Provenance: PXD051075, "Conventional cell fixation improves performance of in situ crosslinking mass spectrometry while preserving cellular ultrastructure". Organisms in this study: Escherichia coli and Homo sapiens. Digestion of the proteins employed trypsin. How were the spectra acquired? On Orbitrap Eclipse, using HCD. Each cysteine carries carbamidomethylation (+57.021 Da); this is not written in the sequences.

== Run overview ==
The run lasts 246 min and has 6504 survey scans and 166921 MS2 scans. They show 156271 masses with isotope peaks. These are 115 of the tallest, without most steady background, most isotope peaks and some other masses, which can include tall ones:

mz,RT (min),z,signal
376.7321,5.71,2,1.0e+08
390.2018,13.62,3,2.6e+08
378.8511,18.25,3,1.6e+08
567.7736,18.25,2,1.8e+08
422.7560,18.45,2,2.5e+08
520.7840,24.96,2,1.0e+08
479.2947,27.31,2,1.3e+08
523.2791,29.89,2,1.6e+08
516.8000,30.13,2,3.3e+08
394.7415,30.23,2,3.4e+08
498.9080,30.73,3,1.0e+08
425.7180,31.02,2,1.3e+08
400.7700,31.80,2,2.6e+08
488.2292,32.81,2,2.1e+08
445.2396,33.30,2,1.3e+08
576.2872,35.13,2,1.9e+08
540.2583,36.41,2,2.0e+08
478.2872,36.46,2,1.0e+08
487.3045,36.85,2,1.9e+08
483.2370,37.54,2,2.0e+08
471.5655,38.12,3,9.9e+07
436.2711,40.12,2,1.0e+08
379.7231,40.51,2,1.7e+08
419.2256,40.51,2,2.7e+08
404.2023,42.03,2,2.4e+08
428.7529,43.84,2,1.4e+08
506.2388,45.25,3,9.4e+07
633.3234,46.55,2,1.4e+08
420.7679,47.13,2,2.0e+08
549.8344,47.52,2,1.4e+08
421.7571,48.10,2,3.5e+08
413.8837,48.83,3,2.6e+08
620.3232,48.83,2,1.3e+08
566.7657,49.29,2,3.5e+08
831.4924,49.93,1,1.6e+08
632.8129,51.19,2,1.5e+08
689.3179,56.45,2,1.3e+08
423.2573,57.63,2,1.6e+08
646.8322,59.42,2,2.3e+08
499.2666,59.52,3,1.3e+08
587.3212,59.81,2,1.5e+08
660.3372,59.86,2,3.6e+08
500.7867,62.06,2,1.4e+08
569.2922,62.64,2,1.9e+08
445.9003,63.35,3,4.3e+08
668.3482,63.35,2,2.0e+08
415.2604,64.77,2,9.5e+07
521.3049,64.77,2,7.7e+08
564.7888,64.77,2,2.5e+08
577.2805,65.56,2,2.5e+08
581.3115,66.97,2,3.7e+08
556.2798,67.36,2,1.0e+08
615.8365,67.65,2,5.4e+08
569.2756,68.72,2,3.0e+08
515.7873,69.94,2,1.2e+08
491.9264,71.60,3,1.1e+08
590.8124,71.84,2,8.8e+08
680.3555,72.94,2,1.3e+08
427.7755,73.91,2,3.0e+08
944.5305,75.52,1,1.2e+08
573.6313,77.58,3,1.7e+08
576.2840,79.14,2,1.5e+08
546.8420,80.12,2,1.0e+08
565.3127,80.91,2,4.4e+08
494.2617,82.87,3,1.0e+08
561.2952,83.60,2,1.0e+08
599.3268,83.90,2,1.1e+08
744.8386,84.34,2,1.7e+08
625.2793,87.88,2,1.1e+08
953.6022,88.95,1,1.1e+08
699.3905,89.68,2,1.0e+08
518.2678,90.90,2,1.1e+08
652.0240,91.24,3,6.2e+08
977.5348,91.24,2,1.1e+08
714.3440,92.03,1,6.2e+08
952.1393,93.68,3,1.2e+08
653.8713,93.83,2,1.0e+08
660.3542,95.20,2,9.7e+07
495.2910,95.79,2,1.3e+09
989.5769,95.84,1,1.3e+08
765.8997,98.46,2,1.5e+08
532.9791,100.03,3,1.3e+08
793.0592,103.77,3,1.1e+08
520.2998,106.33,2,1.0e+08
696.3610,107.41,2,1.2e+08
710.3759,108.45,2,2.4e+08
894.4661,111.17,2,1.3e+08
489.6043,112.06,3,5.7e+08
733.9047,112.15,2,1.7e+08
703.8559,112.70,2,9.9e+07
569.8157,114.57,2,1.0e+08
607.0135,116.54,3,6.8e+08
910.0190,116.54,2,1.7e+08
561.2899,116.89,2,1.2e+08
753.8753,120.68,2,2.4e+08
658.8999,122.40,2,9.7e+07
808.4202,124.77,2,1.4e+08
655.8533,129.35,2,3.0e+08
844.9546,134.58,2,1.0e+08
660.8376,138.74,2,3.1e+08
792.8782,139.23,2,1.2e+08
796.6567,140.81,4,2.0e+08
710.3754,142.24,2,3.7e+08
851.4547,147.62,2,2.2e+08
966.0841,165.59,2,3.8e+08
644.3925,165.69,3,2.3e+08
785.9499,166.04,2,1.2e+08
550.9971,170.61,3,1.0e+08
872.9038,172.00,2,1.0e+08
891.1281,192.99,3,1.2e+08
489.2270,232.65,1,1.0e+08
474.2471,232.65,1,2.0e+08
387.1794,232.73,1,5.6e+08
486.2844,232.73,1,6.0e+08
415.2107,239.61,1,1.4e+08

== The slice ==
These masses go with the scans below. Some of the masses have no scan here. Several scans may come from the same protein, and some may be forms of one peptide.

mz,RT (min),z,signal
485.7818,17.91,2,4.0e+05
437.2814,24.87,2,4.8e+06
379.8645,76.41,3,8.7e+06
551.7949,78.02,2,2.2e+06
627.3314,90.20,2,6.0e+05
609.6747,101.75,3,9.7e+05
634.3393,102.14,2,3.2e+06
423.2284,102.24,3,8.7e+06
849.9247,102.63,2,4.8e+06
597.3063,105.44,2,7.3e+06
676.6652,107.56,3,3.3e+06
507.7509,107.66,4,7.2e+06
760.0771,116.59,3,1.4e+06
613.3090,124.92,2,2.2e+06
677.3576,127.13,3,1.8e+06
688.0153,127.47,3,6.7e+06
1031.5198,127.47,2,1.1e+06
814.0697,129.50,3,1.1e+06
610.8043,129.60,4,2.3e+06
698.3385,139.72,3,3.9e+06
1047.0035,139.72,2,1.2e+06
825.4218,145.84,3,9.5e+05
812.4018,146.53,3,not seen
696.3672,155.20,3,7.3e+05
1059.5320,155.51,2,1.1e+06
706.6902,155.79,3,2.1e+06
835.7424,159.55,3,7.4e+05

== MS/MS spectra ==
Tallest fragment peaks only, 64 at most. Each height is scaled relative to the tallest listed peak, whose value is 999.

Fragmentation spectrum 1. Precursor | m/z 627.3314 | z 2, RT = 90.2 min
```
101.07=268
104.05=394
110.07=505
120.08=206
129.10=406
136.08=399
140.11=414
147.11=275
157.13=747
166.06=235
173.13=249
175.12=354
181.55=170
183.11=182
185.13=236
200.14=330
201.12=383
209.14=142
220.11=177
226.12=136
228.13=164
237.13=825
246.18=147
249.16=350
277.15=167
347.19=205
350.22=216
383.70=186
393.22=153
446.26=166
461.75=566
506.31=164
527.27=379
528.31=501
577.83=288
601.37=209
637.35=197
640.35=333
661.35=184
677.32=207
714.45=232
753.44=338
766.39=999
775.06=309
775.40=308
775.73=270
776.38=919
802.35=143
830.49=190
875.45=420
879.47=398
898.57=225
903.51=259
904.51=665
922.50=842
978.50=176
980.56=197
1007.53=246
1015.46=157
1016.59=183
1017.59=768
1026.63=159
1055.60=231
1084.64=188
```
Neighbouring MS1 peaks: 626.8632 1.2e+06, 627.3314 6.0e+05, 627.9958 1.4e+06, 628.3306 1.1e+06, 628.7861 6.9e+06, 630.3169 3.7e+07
Peak labels: 922.50 [y8], 461.75 [y8 2+], 110.07 [imm. H], 129.10 [y1-H2O], 104.05 [imm. M], 201.12 [b2], 527.27 [y9 2+], 147.11 [y1], 173.13 [a2], 183.11 [b2-H2O], 246.18 [y2]
ID: ISMPDVDLHVK [90%]
Protein: Neuroblast differentiation-associated protein AHNAK (AHNAK, Q09666)
Likely interfering peptide: GGHAAYSSAVNILLGHGTR/3 at m/z 627.66, with 175.12 [y1], 640.35 [y6], 753.44 [y7], 802.35 [b9], 980.56 [y9], 1015.46 [b11]

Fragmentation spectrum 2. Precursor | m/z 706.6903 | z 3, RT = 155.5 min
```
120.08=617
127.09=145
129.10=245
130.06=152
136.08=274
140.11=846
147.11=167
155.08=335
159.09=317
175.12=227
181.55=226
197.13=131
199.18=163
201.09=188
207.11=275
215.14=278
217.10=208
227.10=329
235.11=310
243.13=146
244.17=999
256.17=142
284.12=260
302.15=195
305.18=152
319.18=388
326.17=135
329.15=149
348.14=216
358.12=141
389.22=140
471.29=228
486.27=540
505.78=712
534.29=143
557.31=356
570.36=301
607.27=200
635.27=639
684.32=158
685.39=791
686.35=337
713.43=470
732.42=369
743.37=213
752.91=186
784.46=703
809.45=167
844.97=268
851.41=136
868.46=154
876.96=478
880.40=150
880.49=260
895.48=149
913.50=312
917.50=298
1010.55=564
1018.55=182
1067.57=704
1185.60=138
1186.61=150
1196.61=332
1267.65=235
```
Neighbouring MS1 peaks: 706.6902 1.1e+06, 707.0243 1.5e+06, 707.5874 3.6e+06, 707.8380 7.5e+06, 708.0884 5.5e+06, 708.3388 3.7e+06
Peak labels: 244.17 [y2], 685.39 [y6], 505.78 [y9 2+], 1067.57 [y10], 784.46 [y7], 120.08 [imm. F], 1010.55 [y9], 486.27 [internal-PGFK(prop)], 876.96 [y16 2+], 557.31 [internal-PGFK(prop)A], 686.35 [internal-PGFK(prop)AE], 155.08 [internal-PG], 1196.61 [y11], 227.10 [internal-PE], 913.50 [y8], 235.11 [b2], 570.36 [y5], 207.11 [a2], 284.12 [internal-EGP], 129.10 [y1-H2O], 1267.65 [y12], 471.29 [y4], 348.14 [b3-H2O], 217.10 [b2-H2O], 302.15 [internal-PGF], 201.09 [internal-AE], 147.11 [y1], 895.48 [y8-H2O], 329.15 [internal-DVN], 127.09 [internal-PG-CO], 534.29 [y10 2+], 256.17 [internal-K(prop)A], 389.22 [internal-GFK(prop)], 851.41 [b7], 326.17 [internal-PEV]
ID: FSMPGFK(prop)AEGPEVDVNLPK [90%]
Protein: Neuroblast differentiation-associated protein AHNAK (AHNAK, Q09666)

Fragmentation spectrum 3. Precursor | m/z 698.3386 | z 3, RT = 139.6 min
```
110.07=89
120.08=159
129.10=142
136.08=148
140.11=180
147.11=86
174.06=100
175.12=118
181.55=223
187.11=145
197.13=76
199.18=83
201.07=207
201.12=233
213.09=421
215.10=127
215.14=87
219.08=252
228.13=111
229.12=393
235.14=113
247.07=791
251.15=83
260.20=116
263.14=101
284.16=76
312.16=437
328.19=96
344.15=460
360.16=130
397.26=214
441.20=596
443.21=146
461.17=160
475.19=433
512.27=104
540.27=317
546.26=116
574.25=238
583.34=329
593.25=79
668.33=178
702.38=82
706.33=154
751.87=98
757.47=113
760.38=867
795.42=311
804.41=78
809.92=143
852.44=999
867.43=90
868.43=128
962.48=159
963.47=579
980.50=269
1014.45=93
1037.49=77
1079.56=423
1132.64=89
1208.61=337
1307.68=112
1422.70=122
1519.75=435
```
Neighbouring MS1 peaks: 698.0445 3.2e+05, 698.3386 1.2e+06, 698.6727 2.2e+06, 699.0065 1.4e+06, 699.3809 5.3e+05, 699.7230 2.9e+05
Peak labels: 852.44 [y7], 760.38 [y13 2+], 247.07 [b2], 441.20 [internal-PDVE], 963.47 [y8-NH3], 344.15 [internal-DID], 312.16 [internal-DVP], 1519.75 [y13], 475.19 [b4], 1079.56 [y9], 213.09 [internal-PD], 229.12 [internal-DI], 1208.61 [y10], 583.34 [y4], 540.27 [internal-PDVEV], 795.42 [y6], 980.50 [y8], 219.08 [a2], 574.25 [b5], 201.12 [internal-DI-CO], 397.26 [y3], 668.33 [internal-PDVEVQ], 962.48 [y8-H2O], 443.21 [internal-DIDV], 187.11 [internal-DV-CO], 809.92 [y14 2+], 129.10 [y1-H2O], 360.16 [b3], 215.10 [internal-DV], 1422.70 [y12], 546.26 [a5], 260.20 [y2], 1307.68 [y11], 228.13 [internal-VQ], 751.87 [y13-NH3 2+], 328.19 [internal-IDV], 1014.45 [b9], 867.43 [y15 2+], 110.07 [imm. H], 147.11 [y1], 251.15 [internal-HL], 197.13 [internal-VP]
ID: MDIDVPDVEVQGPDWHLK [99%]
Protein: Neuroblast differentiation-associated protein AHNAK (AHNAK, Q09666)

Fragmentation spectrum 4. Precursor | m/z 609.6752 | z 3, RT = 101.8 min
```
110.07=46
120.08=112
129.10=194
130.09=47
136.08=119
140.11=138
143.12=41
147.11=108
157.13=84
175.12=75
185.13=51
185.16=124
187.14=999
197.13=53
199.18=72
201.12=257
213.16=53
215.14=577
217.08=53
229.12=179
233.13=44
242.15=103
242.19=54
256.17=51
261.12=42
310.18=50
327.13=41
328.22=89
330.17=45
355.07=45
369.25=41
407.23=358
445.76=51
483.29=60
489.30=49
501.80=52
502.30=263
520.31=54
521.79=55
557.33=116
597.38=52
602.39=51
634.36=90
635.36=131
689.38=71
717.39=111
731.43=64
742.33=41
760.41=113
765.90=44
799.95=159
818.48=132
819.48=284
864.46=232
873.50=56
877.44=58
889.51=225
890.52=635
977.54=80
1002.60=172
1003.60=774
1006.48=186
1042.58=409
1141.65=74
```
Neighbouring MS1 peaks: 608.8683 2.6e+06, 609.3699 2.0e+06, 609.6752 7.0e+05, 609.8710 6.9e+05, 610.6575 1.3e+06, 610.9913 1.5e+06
Peak labels: 1042.58 [y9], 201.12 [a2], 129.10 [y1-H2O], 229.12 [b2], 799.95 [y14 2+], 147.11 [y1], 1141.65 [y10], 731.43 [y6], 521.79 [y9 2+], 602.39 [y5], 489.30 [y4], 130.09 [y1-NH3]
ID: VESEIKVPDVELK(prop)SAK [80%]
Protein: Neuroblast differentiation-associated protein AHNAK (AHNAK, Q09666), if the peptide is right

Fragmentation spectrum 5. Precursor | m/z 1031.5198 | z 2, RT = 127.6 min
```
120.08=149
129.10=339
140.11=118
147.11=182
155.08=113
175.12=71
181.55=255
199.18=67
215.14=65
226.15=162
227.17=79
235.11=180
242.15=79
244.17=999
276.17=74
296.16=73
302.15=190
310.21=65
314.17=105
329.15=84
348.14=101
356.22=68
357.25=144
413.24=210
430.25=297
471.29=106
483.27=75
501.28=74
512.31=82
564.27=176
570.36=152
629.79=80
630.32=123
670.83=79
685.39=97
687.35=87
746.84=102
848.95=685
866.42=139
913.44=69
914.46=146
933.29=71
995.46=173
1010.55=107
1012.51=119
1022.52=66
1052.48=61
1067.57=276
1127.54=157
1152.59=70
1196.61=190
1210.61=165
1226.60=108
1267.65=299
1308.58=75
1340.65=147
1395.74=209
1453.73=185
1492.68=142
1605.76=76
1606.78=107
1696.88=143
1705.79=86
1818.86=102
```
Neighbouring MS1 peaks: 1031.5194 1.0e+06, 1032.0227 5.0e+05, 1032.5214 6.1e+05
Against scan 2, this peptide measures about 56.02 Da lighter. Shared peaks include scan 2's y2, y4, y5, y6, y9, y10, y11 and y12. Shifted by that mass, divided by the ion's charge: that scan's y16 2+ to 848.95.
Peak labels: 244.17 [y2], 848.95 [y16 2+], 129.10 [y1-H2O], 1267.65 [y12], 430.25 [internal-PGFK], 1067.57 [y10], 1395.74 [y13], 302.15 [internal-PGF], 1196.61 [y11], 147.11 [y1], 235.11 [b2], 995.46 [b9], 226.15 [y2-H2O], 570.36 [y5], 120.08 [imm. F], 914.46 [y17 2+], 357.25 [y3], 1696.88 [y16], 1492.68 [b14], 866.42 [b8], 630.32 [internal-PGFKAE], 155.08 [internal-PG], 1010.55 [y9], 471.29 [y4], 314.17 [internal-VDV], 1818.86 [b17], 746.84 [b14 2+], 348.14 [b3-H2O], 685.39 [y6], 1705.79 [b16], 329.15 [internal-DVN], 276.17 [internal-FK], 501.28 [internal-PGFKA], 1022.52 [precursor-H2O 2+], 1052.48 [b10]
ID: FSMPGFKAEGPEVDVNLPK [99%]
Protein: Neuroblast differentiation-associated protein AHNAK (AHNAK, Q09666)

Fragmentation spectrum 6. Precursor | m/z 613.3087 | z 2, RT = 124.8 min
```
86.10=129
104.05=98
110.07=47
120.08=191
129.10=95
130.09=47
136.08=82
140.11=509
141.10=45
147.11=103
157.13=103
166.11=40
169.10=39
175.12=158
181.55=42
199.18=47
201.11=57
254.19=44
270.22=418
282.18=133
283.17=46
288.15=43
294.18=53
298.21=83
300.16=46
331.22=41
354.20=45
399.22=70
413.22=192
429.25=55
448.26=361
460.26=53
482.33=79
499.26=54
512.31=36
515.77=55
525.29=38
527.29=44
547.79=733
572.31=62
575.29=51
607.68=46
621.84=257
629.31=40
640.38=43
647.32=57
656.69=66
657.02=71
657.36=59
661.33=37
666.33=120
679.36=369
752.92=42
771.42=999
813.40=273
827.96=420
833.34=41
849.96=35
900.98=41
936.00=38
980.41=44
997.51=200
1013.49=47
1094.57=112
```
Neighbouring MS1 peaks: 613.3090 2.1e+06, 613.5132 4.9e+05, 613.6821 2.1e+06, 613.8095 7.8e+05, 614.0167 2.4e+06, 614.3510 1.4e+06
Peak labels: 547.79 [y9 2+], 448.26 [y4], 813.40 [y7], 997.51 [y8], 413.22 [b3], 120.08 [imm. F], 666.33 [y6], 1094.57 [y9], 147.11 [y1], 104.05 [imm. M], 129.10 [y1-H2O], 647.32 [b5], 201.11 [a2], 429.25 [internal-PK(prop)F], 499.26 [y8 2+], 294.18 [y2], 130.09 [y1-NH3], 629.31 [b5-H2O]
ID: MPK(prop)FSMPGFK [90%]
Protein: Neuroblast differentiation-associated protein AHNAK (AHNAK, Q09666)

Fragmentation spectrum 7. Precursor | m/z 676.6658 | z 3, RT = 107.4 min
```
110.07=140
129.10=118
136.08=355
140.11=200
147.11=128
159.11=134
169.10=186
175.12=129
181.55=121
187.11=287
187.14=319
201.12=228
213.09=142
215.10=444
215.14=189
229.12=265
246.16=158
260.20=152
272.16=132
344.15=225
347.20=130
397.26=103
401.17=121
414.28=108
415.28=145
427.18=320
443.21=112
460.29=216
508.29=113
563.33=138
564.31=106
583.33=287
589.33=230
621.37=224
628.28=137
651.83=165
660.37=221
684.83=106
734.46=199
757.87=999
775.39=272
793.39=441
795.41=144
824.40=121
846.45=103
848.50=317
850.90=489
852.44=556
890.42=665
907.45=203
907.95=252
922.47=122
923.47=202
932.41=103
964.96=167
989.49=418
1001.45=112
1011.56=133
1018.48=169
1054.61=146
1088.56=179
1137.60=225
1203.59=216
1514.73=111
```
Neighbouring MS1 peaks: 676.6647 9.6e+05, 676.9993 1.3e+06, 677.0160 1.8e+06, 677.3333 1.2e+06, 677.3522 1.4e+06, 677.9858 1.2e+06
Peak labels: 757.87 [y13 2+], 852.44 [y7], 850.90 [y15 2+], 215.10 [b2], 793.39 [y14 2+], 989.49 [y8], 427.18 [internal-PDVD], 187.11 [a2], 583.33 [y4], 229.12 [internal-DI], 907.95 [y16 2+ isotope], 201.12 [internal-DI-CO], 344.15 [internal-DID], 1203.59 [y10], 907.45 [y16 2+], 169.10 [internal-AP], 1088.56 [y9], 964.96 [y17 2+], 651.83 [y11 2+], 260.20 [y2], 795.41 [y6], 213.09 [internal-PD], 110.07 [imm. H], 147.11 [y1], 129.10 [y1-H2O], 443.21 [b4], 1514.73 [y13], 397.26 [y3]
ID: VDIDAPDVDVHGPDWHLK [99%]
Protein: Neuroblast differentiation-associated protein AHNAK (AHNAK, Q09666)
Likely interfering peptide: SAIVHLINYQDDAELATR/3 at m/z 677.02, with 175.12 [y1], 272.16 [b3], 347.20 [y3], 460.29 [y4], 508.29 [b5], 589.33 [y5], 621.37 [b6], 660.37 [y6], 734.46 [b7], 775.39 [y7], 848.50 [b8], 890.42 [y8], 1011.56 [b9], 1018.48 [y9]

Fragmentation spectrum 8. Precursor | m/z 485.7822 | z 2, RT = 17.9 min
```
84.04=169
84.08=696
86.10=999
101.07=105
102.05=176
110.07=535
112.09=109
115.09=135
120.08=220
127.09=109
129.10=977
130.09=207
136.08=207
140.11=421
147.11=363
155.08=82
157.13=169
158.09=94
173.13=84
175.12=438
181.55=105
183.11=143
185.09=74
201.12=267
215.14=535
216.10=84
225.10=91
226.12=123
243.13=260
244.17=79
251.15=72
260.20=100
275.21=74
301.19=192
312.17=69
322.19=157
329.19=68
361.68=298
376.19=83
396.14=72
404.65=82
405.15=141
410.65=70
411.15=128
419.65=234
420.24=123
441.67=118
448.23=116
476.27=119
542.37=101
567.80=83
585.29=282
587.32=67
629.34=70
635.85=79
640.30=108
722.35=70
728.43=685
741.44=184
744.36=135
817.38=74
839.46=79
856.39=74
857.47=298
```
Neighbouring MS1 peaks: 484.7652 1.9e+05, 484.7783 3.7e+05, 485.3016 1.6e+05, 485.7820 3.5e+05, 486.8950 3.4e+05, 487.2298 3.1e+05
Peak labels: 86.10 [imm. L/I], 129.10 [y1-H2O], 84.08 [imm. K-NH3], 728.43 [y7], 215.14 [a2], 147.11 [y1], 857.47 [y8], 243.13 [b2], 130.09 [y1-NH3], 301.19 [y3], 102.05 [imm. E], 84.04 [imm. E-H2O], 420.24 [y8-H2O 2+], 542.37 [y5], 839.46 [y8-H2O], 244.17 [y2]
ID: LEGELKGPK [99%]
Protein: Neuroblast differentiation-associated protein AHNAK (AHNAK, Q09666)

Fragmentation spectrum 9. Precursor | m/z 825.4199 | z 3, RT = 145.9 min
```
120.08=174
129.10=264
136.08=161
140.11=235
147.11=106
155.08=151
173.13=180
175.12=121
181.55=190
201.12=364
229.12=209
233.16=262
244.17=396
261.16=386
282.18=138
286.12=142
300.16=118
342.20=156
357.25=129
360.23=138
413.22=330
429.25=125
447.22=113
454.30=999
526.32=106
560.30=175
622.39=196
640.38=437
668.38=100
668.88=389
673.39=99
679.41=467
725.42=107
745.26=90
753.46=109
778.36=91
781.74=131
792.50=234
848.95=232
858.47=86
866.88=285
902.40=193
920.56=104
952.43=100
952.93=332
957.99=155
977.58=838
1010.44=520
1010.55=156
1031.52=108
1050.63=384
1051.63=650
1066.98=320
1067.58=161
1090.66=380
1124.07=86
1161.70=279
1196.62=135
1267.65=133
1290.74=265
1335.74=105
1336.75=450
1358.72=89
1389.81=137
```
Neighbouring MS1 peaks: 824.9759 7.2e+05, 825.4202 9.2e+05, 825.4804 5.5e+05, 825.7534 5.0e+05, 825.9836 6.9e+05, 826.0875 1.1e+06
Peak labels: 244.17 [y2], 413.22 [b3], 129.10 [y1-H2O], 848.95 [y16 2+], 120.08 [imm. F], 1067.58 [y10], 1010.55 [y9], 957.99 [y18 2+], 1196.62 [y11], 1267.65 [y12], 781.74 [y21 3+], 357.25 [y3], 1031.52 [y19 2+], 147.11 [y1], 778.36 [b6]
ID: MPK(prop)FSMPGFKAEGPEVDVNLPK [40%]
Protein: Neuroblast differentiation-associated protein AHNAK (AHNAK, Q09666), if the peptide is right

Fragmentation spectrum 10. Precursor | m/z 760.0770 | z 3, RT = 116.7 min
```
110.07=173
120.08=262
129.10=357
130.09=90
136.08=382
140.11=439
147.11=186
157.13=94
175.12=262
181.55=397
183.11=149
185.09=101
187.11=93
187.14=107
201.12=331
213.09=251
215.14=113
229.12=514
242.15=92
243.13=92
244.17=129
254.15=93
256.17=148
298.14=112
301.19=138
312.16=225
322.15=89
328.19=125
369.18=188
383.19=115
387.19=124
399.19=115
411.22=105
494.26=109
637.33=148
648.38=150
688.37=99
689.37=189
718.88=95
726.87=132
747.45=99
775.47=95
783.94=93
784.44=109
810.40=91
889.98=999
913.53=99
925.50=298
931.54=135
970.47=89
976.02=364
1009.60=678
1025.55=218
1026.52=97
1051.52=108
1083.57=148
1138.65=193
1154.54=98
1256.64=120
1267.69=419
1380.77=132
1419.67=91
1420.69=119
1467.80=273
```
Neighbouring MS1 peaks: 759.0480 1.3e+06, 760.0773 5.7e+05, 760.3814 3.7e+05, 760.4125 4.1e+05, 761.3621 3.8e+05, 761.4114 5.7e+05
Peak labels: 889.98 [y16 2+], 1009.60 [y9], 229.12 [b2], 1267.69 [y11], 976.02 [y18 2+], 129.10 [y1-H2O], 201.12 [a2], 925.50 [y17 2+], 1467.80 [y13], 213.09 [internal-PD], 312.16 [internal-PDV], 1025.55 [y19 2+], 1138.65 [y10], 147.11 [y1], 301.19 [y3], 1380.77 [y12], 244.17 [y2], 328.19 [b3], 387.19 [internal-DVTA], 383.19 [internal-APDV], 399.19 [internal-PDVS], 215.14 [internal-IE-CO], 784.44 [y14 2+ isotope], 411.22 [b4-H2O], 185.09 [internal-PD-CO], 187.11 [internal-VS], 783.94 [y14 2+], 242.15 [internal-K(prop)G], 243.13 [internal-IE], 130.09 [y1-NH3]
ID: IDVTAPDVSIEEPEGKLK(prop)GPK [50%]; alternatively IDVTAPDVSIEEPEGK(prop)LKGPK [35%]
Protein: Neuroblast differentiation-associated protein AHNAK (AHNAK, Q09666)

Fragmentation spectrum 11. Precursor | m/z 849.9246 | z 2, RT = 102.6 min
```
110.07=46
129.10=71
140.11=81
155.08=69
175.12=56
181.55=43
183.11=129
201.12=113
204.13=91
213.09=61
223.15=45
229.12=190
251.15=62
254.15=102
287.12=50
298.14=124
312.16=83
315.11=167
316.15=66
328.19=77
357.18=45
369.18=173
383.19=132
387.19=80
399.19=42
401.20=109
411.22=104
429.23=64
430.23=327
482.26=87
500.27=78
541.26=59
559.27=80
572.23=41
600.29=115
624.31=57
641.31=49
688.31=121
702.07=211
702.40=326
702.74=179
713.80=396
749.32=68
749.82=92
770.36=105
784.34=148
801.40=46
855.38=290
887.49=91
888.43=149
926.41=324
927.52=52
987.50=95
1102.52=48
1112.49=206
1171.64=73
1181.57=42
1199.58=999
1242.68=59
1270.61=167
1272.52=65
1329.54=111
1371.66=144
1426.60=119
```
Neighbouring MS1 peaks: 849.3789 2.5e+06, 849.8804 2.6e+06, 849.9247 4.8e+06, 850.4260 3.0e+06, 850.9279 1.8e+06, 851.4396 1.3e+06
Peak labels: 1199.58 [y11], 430.23 [y4], 229.12 [b2], 1270.61 [y12], 888.43 [y8], 1371.66 [y13], 383.19 [internal-APDV], 688.31 [y6], 600.29 [y11 2+], 201.12 [a2], 411.22 [b4-H2O], 987.50 [y9], 204.13 [y2], 482.26 [b5-H2O], 312.16 [internal-PDV], 559.27 [y5], 387.19 [internal-DVTA], 500.27 [b5], 328.19 [b3], 129.10 [y1-H2O], 316.15 [y3-NH3], 429.23 [b4], 213.09 [internal-PD], 541.26 [y5-H2O], 641.31 [internal-PDVSIE], 1102.52 [y10], 801.40 [y7], 399.19 [internal-PDVS], 1181.57 [y11-H2O]
ID: IDVTAPDVSIEEPEGK [99%]
Protein: Neuroblast differentiation-associated protein AHNAK (AHNAK, Q09666)

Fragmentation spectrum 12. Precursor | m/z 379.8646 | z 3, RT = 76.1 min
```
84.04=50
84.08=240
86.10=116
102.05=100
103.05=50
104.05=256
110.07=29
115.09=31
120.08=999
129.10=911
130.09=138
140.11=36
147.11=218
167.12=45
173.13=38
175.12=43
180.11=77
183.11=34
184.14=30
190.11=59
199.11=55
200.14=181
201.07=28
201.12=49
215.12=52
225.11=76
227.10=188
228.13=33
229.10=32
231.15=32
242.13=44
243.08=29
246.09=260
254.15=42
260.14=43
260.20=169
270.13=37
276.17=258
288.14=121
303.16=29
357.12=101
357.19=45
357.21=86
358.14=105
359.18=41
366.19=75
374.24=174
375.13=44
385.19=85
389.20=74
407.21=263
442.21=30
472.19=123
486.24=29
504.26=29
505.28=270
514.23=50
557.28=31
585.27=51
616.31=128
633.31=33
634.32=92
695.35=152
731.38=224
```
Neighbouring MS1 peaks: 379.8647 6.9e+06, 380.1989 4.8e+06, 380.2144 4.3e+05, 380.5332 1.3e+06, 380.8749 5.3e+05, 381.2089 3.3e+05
Peak labels: 120.08 [imm. F], 129.10 [y1-H2O], 505.28 [y4], 407.21 [b3], 246.09 [internal-MN], 276.17 [b2], 104.05 [imm. M], 84.08 [imm. K-NH3], 731.38 [y6], 147.11 [y1], 227.10 [internal-PE], 200.14 [internal-NI-CO], 374.24 [y3], 260.20 [y2], 130.09 [y1-NH3], 616.31 [y5-H2O], 472.19 [internal-PEMN], 86.10 [imm. L/I], 358.14 [internal-MPE], 357.12 [internal-EMN-H2O], 102.05 [imm. E], 634.32 [y5], 357.21 [y3-NH3], 366.19 [y6 2+], 389.20 [b3-H2O], 199.11 [internal-PE-CO], 585.27 [internal-PEMNI], 84.04 [imm. E-H2O], 357.19 [y6-H2O 2+], 375.13 [internal-EMN], 260.14 [internal-KM], 359.18 [internal-MNI], 228.13 [internal-NI], 633.31 [b5], 229.10 [internal-MP], 486.24 [internal-KMPE], 504.26 [b4]
ID: FKMPEMNIK [99%]
Protein: Neuroblast differentiation-associated protein AHNAK (AHNAK, Q09666)

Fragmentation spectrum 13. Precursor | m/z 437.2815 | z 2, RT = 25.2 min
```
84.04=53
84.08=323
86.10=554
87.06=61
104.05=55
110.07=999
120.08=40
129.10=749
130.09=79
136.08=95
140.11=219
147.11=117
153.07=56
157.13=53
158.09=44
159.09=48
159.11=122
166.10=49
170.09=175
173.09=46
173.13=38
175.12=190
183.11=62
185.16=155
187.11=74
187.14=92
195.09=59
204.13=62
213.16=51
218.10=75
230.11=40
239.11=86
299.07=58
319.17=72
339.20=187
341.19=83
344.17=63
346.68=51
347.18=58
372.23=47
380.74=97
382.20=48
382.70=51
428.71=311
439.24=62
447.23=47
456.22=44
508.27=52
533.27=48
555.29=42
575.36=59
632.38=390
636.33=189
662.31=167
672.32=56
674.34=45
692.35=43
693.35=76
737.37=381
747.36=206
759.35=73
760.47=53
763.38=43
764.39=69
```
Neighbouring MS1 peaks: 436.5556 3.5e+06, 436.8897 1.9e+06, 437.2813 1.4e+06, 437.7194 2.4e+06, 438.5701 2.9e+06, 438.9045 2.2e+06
Peak labels: 129.10 [y1-H2O], 86.10 [imm. L/I], 632.38 [y5], 84.08 [imm. K-NH3], 147.11 [y1], 380.74 [y6 2+], 130.09 [y1-NH3], 575.36 [y4], 760.47 [y6], 372.23 [y6-NH3 2+], 120.08 [imm. F]
ID: LKGPK(prop)FK [70%]
Protein: Neuroblast differentiation-associated protein AHNAK (AHNAK, Q09666), if the peptide is right

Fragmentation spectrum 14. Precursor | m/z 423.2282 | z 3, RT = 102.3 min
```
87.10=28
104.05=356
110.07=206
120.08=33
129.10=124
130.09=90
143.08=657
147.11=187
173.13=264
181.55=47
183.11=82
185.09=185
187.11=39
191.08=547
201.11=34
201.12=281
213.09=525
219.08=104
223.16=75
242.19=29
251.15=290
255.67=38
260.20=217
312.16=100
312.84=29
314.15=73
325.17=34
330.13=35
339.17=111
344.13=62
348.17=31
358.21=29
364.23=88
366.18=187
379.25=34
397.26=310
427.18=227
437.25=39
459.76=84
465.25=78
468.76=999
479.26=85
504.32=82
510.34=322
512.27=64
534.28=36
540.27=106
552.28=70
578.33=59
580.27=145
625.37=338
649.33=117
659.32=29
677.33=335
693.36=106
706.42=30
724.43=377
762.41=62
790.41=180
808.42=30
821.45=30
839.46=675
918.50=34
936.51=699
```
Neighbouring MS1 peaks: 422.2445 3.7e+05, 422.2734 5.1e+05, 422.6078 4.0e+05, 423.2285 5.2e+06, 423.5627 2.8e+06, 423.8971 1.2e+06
Peak labels: 468.76 [y8 2+], 936.51 [y8], 839.46 [y7], 191.08 [internal-SM-CO], 213.09 [internal-PD], 724.43 [y6], 104.05 [imm. M], 625.37 [y5], 677.33 [internal-PDVDLH], 510.34 [y4], 397.26 [y3], 251.15 [internal-LH], 201.12 [b2], 173.13 [a2], 427.18 [internal-PDVD], 260.20 [y2], 110.07 [imm. H], 366.18 [internal-DLH], 147.11 [y1], 185.09 [internal-PD-CO], 129.10 [y1-H2O], 540.27 [internal-PDVDL], 219.08 [internal-SM], 312.16 [internal-PDV], 130.09 [y1-NH3], 364.23 [internal-LHL], 479.26 [internal-DLHL], 459.76 [y8-H2O 2+], 183.11 [b2-H2O], 465.25 [internal-VDLH], 223.16 [internal-LH-CO], 314.15 [b3-H2O], 552.28 [b10-H2O 2+], 344.13 [internal-MPD], 255.67 [y4 2+], 534.28 [y9 2+], 330.13 [internal-DVD], 918.50 [y8-H2O], 379.25 [y3-H2O], 706.42 [y6-H2O], 821.45 [y7-H2O], 242.19 [y2-H2O], 312.84 [y8 3+]
ID: ISMPDVDLHLK [99%]
Protein: Neuroblast differentiation-associated protein AHNAK (AHNAK, Q09666)

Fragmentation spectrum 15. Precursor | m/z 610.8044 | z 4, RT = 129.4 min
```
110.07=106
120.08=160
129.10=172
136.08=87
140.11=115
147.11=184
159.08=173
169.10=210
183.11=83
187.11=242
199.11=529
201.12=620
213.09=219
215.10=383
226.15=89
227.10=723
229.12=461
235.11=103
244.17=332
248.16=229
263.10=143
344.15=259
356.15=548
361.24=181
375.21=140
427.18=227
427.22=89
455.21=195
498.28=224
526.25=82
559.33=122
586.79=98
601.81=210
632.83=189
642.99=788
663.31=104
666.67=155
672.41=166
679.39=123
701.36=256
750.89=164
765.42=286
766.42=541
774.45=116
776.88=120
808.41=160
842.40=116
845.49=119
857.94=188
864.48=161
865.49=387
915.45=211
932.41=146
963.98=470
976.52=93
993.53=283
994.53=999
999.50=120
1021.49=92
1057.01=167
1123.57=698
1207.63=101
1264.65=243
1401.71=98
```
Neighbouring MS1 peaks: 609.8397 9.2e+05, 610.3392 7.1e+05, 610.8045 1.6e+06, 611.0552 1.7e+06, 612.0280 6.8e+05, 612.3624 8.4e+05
Relative to scan 7, the neutral mass is about 412.21 Da heavier. The peaks in common include that scan's b2 and y1. Moved by the same mass, divided by the ion's charge: that scan's y2 to 672.41 (y5 here), y6 to 1207.63 (y9 here), y7 to 1264.65 (y10 here), y8 to 1401.71 (y11 here), y11 2+ to 857.94 (y14 2+ here).
Peak labels: 642.99 [y16 3+], 963.98 [y16 2+], 215.10 [b2], 244.17 [y2], 344.15 [internal-DID], 701.36 [y11 2+], 1264.65 [y10], 187.11 [a2], 427.18 [internal-PDVD], 498.28 [y7 2+], 915.45 [y15 2+], 632.83 [y10 2+], 857.94 [y14 2+], 147.11 [y1], 129.10 [y1-H2O], 1057.01 [y18 2+], 672.41 [y5], 750.89 [y12 2+], 808.41 [y13 2+], 666.67 [y17 3+], 375.21 [y3], 559.33 [y4], 999.50 [y17 2+], 110.07 [imm. H], 663.31 [internal-PDVDVH], 1207.63 [y9], 1401.71 [y11], 1021.49 [b10-H2O], 226.15 [y2-H2O], 526.25 [internal-PDVDV]
ID: VDIDAPDVDVHGPDWHLK(prop)MPK [90%]
Protein: Neuroblast differentiation-associated protein AHNAK (AHNAK, Q09666)

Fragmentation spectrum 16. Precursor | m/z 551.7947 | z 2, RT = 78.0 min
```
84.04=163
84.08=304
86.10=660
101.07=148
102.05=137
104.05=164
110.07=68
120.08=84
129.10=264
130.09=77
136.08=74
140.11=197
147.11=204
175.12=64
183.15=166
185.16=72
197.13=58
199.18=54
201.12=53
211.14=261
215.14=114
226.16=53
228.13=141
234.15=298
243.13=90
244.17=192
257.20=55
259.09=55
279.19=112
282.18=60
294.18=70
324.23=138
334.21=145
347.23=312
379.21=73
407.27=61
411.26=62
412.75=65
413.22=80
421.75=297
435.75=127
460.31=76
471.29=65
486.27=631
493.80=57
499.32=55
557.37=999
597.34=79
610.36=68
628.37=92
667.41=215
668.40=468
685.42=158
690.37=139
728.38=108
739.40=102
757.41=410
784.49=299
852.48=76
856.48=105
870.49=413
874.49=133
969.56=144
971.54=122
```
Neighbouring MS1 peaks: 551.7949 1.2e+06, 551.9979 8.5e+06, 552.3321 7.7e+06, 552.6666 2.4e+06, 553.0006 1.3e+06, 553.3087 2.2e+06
Peak labels: 486.27 [y7 2+], 84.08 [imm. K-NH3], 129.10 [y1-H2O], 147.11 [y1], 244.17 [y2], 104.05 [imm. M], 690.37 [y5], 874.49 [y6], 971.54 [y7], 728.38 [b5], 413.22 [b3], 130.09 [y1-NH3], 226.16 [y2-H2O]
ID: MPK(prop)MK(prop)MPK [90%]
Protein: Neuroblast differentiation-associated protein AHNAK (AHNAK, Q09666)

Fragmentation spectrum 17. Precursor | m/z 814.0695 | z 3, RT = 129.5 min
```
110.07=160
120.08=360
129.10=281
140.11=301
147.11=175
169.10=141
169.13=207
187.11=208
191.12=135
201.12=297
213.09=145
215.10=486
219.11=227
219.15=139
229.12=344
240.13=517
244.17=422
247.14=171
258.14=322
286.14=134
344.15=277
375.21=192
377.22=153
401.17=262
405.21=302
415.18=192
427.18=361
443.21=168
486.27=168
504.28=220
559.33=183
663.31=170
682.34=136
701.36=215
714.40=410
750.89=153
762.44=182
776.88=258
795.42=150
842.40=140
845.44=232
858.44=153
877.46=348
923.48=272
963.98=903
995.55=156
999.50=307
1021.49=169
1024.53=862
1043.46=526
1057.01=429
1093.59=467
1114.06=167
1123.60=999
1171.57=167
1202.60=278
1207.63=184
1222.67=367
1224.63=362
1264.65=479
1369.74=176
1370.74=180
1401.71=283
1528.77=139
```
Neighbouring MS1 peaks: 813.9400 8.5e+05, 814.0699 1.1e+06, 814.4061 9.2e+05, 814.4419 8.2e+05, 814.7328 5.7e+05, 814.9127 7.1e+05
The same neutral mass as scan 15, in a different charge state and at about the same time. Recurring here: that scan's y9, y10, y11, y11 2+, y12 2+, y16 2+, y17 2+ and y18 2+.
Peak labels: 963.98 [y16 2+], 215.10 [b2], 1264.65 [y10], 1057.01 [y18 2+], 244.17 [y2], 427.18 [internal-PDVD], 999.50 [y17 2+], 1401.71 [y11], 129.10 [y1-H2O], 344.15 [internal-DID], 701.36 [y11 2+], 187.11 [a2], 415.18 [internal-DIDA], 375.21 [y3], 1207.63 [y9], 559.33 [y4], 147.11 [y1], 663.31 [internal-PDVDVH], 1021.49 [b10-H2O], 443.21 [b4], 110.07 [imm. H], 995.55 [y7], 750.89 [y12 2+]
ID: VDIDAPDVDVHGPDWHLK(prop)MPK [90%]
Protein: Neuroblast differentiation-associated protein AHNAK (AHNAK, Q09666)

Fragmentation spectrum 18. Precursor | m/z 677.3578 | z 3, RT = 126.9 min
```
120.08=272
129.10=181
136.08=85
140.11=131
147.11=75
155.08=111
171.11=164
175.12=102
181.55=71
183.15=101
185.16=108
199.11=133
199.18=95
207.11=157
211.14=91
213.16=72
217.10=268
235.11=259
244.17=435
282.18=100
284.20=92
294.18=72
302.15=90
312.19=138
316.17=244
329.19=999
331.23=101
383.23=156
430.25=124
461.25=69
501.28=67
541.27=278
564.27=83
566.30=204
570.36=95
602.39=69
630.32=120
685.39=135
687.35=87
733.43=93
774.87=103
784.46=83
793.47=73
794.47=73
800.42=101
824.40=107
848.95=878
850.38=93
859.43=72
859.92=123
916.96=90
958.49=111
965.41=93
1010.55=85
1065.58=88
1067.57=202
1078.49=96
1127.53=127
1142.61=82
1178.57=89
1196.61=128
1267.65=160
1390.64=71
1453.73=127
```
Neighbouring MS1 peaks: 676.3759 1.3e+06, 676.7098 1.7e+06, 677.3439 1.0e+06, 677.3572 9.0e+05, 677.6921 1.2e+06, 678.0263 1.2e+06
Peak labels: 848.95 [y16 2+], 244.17 [y2], 120.08 [imm. F], 217.10 [b2-H2O], 235.11 [b2], 316.17 [b3-H2O], 566.30 [y16 3+], 1067.57 [y10], 129.10 [y1-H2O], 1267.65 [y12], 207.11 [a2], 685.39 [y6], 1196.61 [y11], 430.25 [internal-PGFK], 630.32 [internal-PGFKAE], 800.42 [y15 2+], 570.36 [y5], 302.15 [internal-PGF], 1010.55 [y9], 784.46 [y7], 147.11 [y1], 501.28 [internal-PGFKA]
ID: FSVPGFKAEGPEVDVNLPK [99%]
Protein: Neuroblast differentiation-associated protein AHNAK (AHNAK, Q09666)
Likely interfering peptide: TPLAVELEVLDGHDPDPGR/3 at m/z 677.34, with 175.12 [y1], 199.11 [b2], 312.19 [b3], 329.19 [y3], 383.23 [b4], 541.27 [y5], 850.38 [y8], 965.41 [y9], 1078.49 [y10]

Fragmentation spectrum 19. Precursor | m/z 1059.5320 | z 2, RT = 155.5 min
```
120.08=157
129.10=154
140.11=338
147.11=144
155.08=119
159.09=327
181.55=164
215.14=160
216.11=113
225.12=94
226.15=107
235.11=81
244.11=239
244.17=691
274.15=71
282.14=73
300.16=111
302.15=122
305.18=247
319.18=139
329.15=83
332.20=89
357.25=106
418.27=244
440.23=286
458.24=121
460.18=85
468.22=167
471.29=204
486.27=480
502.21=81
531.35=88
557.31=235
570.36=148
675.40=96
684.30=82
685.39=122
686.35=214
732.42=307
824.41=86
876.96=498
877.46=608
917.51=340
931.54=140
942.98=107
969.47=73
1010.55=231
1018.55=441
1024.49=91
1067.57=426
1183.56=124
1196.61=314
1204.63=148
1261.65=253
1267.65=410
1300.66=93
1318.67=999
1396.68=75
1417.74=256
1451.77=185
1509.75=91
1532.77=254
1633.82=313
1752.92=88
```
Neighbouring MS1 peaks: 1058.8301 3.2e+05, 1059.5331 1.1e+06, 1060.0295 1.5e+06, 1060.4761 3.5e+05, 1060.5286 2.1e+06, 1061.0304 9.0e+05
Same neutral mass as scan 2, at another charge and at about the same time. The peaks in common include scan 2's y4, y5, y6, y9, y10, y11, y12 and y16 2+.
Peak labels: 244.17 [y2], 877.46 [y16 2+ isotope], 876.96 [y16 2+], 486.27 [internal-PGFK(prop)], 1067.57 [y10], 1267.65 [y12], 1196.61 [y11], 557.31 [internal-PGFK(prop)A], 1010.55 [y9], 686.35 [internal-PGFK(prop)AE], 471.29 [y4], 1451.77 [y13], 120.08 [imm. F], 129.10 [y1-H2O], 570.36 [y5], 147.11 [y1], 685.39 [y6], 302.15 [internal-PGF], 226.15 [y2-H2O], 357.25 [y3], 1752.92 [y16], 329.15 [internal-DVN], 235.11 [b2], 502.21 [b5-H2O]
ID: FSMPGFK(prop)AEGPEVDVNLPK [90%]
Protein: Neuroblast differentiation-associated protein AHNAK (AHNAK, Q09666)

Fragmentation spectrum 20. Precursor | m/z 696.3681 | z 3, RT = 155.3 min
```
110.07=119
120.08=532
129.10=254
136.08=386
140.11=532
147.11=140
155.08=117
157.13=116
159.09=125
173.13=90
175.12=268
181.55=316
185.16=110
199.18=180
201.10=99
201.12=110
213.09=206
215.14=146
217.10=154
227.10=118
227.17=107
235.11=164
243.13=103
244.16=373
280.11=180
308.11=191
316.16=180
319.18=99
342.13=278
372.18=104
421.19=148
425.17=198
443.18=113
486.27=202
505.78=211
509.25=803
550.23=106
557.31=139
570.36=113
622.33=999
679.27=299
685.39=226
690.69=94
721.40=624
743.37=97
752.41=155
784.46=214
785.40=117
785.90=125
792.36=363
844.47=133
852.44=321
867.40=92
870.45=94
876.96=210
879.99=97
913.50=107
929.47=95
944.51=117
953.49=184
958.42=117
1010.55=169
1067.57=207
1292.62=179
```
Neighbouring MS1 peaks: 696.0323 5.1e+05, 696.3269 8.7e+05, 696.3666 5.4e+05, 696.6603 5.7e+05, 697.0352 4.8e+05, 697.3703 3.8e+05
Peak labels: 120.08 [imm. F], 244.16 [y2], 129.10 [y1-H2O], 685.39 [y6], 784.46 [y7], 505.78 [y9 2+], 876.96 [y16 2+], 1067.57 [y10], 486.27 [internal-PGFK(prop)], 316.16 [b3-H2O], 1010.55 [y9], 235.11 [b2], 217.10 [b2-H2O], 147.11 [y1], 557.31 [internal-PGFK(prop)A], 570.36 [y5], 913.50 [y8]
ID: FSVPGFK(prop)AEGPEVDVNLPK as its M+1 isotope [90%]
Protein: Neuroblast differentiation-associated protein AHNAK (AHNAK, Q09666)

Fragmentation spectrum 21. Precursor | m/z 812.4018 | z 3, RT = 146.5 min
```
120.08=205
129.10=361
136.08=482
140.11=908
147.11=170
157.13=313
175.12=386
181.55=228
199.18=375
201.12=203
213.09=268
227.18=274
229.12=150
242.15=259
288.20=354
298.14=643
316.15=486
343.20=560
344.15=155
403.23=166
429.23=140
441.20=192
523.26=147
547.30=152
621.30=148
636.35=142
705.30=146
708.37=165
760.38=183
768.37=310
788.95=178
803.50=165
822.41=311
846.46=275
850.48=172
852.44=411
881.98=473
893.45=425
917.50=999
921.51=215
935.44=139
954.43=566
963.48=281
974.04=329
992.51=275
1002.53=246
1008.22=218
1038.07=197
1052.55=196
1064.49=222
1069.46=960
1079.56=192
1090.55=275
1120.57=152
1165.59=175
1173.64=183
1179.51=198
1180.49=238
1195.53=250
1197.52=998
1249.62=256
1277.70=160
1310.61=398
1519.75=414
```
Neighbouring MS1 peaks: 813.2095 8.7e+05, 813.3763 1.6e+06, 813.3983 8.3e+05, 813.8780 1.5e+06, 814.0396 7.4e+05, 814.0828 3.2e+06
Peak labels: 343.20 [b3], 1519.75 [y13], 852.44 [y7], 129.10 [y1-H2O], 1079.56 [y9], 760.38 [y13 2+], 147.11 [y1]
ID: SAK(prop)MDIDVPDVEVQGPDWHLK [40%]
Protein: Neuroblast differentiation-associated protein AHNAK (AHNAK, Q09666), if the peptide is right

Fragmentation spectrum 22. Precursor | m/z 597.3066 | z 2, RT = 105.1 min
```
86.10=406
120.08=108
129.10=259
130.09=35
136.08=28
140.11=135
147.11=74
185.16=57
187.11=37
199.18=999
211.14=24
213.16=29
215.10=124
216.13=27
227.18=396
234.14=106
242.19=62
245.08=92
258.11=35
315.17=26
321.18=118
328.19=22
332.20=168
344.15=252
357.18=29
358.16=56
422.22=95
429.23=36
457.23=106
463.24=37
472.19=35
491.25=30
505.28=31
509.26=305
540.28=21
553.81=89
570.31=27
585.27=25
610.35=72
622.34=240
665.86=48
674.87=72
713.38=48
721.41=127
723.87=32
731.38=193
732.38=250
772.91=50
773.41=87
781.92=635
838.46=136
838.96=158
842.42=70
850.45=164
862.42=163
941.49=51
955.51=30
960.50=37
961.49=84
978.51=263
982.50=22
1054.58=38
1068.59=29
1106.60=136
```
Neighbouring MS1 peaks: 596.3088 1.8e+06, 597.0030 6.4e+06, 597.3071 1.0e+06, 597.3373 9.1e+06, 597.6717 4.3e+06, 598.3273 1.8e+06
Against scan 12, this peptide measures about 56.03 Da heavier. Recurring here: scan 12's y1, y4 and y6. Shifted by that mass: scan 12's b2 to 332.20, b3 to 463.24.
Peak labels: 86.10 [imm. L/I], 129.10 [y1-H2O], 731.38 [y6], 332.20 [b2], 862.42 [y7], 120.08 [imm. F], 147.11 [y1], 242.19 [y2-H2O], 463.24 [b3], 130.09 [y1-NH3], 505.28 [y4], 315.17 [b2-NH3]
ID: FK(prop)MPEMNIK [65%]
Protein: Neuroblast differentiation-associated protein AHNAK (AHNAK, Q09666), if the peptide is right

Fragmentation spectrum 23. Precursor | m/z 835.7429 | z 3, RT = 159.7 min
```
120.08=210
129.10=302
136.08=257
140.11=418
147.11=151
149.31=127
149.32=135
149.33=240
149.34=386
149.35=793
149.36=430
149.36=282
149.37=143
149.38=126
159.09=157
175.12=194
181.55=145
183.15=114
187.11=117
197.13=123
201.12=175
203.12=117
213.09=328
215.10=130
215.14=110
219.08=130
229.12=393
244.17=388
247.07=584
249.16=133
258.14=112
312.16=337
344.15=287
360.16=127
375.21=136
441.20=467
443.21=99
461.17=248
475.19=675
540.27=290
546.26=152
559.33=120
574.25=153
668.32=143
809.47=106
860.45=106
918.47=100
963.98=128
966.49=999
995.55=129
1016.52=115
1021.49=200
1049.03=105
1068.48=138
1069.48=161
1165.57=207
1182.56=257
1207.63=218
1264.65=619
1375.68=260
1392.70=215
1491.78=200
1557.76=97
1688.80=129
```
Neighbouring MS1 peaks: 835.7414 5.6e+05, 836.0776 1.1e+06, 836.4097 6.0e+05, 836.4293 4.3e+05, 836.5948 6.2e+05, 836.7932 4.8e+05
Against scan 3, the neutral mass is about 412.21 Da heavier. The peaks in common include scan 3's b2, b3, b4, b5 and y1. Shifted by that mass: that scan's y3 to 809.47 (y6 here), y4 to 995.55 (y7 here), y6 to 1207.63 (y9 here), y7 to 1264.65 (y10 here), y8 to 1392.70 (y11 here).
Peak labels: 966.49 [y16 2+], 475.19 [b4], 1264.65 [y10], 247.07 [b2], 441.20 [internal-PDVE], 244.17 [y2], 312.16 [internal-DVP], 129.10 [y1-H2O], 540.27 [internal-PDVEV], 344.15 [internal-DID], 1375.68 [y11-NH3], 1207.63 [y9], 1392.70 [y11], 1491.78 [y12], 159.09 [imm. W], 574.25 [b5], 546.26 [a5], 147.11 [y1], 668.32 [internal-PDVEVQ], 375.21 [y3], 219.08 [a2], 995.55 [y7], 360.16 [b3], 559.33 [y4], 860.45 [y14 2+], 809.47 [y6], 443.21 [internal-DIDV]
ID: MDIDVPDVEVQGPDWHLK(prop)MPK [90%]
Protein: Neuroblast differentiation-associated protein AHNAK (AHNAK, Q09666)

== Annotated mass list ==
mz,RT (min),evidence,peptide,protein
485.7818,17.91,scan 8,LEGELKGPK,AHNAK
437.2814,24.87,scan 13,LKGPK(prop)FK (uncertain),"AHNAK, if the peptide is right"
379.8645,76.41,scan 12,FKMPEMNIK,AHNAK
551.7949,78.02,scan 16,MPK(prop)MK(prop)MPK,AHNAK
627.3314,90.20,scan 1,ISMPDVDLHVK,AHNAK
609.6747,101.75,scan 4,VESEIKVPDVELK(prop)SAK (uncertain),"AHNAK, if the peptide is right"
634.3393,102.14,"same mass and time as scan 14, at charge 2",ISMPDVDLHLK,AHNAK
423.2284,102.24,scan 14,ISMPDVDLHLK,AHNAK
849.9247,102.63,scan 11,IDVTAPDVSIEEPEGK,AHNAK
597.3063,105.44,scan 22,FK(prop)MPEMNIK (uncertain),"AHNAK, if the peptide is right"
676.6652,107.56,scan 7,VDIDAPDVDVHGPDWHLK,AHNAK
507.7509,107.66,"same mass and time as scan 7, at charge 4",VDIDAPDVDVHGPDWHLK,AHNAK
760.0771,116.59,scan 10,IDVTAPDVSIEEPEGKLK(prop)GPK (site uncertain),AHNAK
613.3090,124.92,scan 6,MPK(prop)FSMPGFK,AHNAK
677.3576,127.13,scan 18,FSVPGFKAEGPEVDVNLPK,AHNAK
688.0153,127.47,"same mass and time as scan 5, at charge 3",FSMPGFKAEGPEVDVNLPK,AHNAK
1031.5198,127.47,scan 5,FSMPGFKAEGPEVDVNLPK,AHNAK
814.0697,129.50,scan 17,VDIDAPDVDVHGPDWHLK(prop)MPK,AHNAK
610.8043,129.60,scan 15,VDIDAPDVDVHGPDWHLK(prop)MPK,AHNAK
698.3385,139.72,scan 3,MDIDVPDVEVQGPDWHLK,AHNAK
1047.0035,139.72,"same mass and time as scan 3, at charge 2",MDIDVPDVEVQGPDWHLK,AHNAK
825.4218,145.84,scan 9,MPK(prop)FSMPGFKAEGPEVDVNLPK (only a guess),"AHNAK, if the peptide is right"
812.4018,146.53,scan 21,SAK(prop)MDIDVPDVEVQGPDWHLK (only a guess),"AHNAK, if the peptide is right"
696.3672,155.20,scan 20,FSVPGFK(prop)AEGPEVDVNLPK as its M+1 isotope,AHNAK
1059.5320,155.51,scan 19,FSMPGFK(prop)AEGPEVDVNLPK,AHNAK
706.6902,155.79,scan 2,FSMPGFK(prop)AEGPEVDVNLPK,AHNAK
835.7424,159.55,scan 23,MDIDVPDVEVQGPDWHLK(prop)MPK,AHNAK

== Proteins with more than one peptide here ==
- Scans 1, 2, 3, 5, 6, 7, 8, 10, 11, 12, 14, 15, 16, 17, 18, 19, 20 and 23: 14 peptides of Neuroblast differentiation-associated protein AHNAK (AHNAK, Q09666). These scans cover residues 697-707, 722-775, 785-814, 818-828, 859-879 and 882-903 of its 5890 residues. Scans 4, 9, 13, 21 and 22 may belong here too.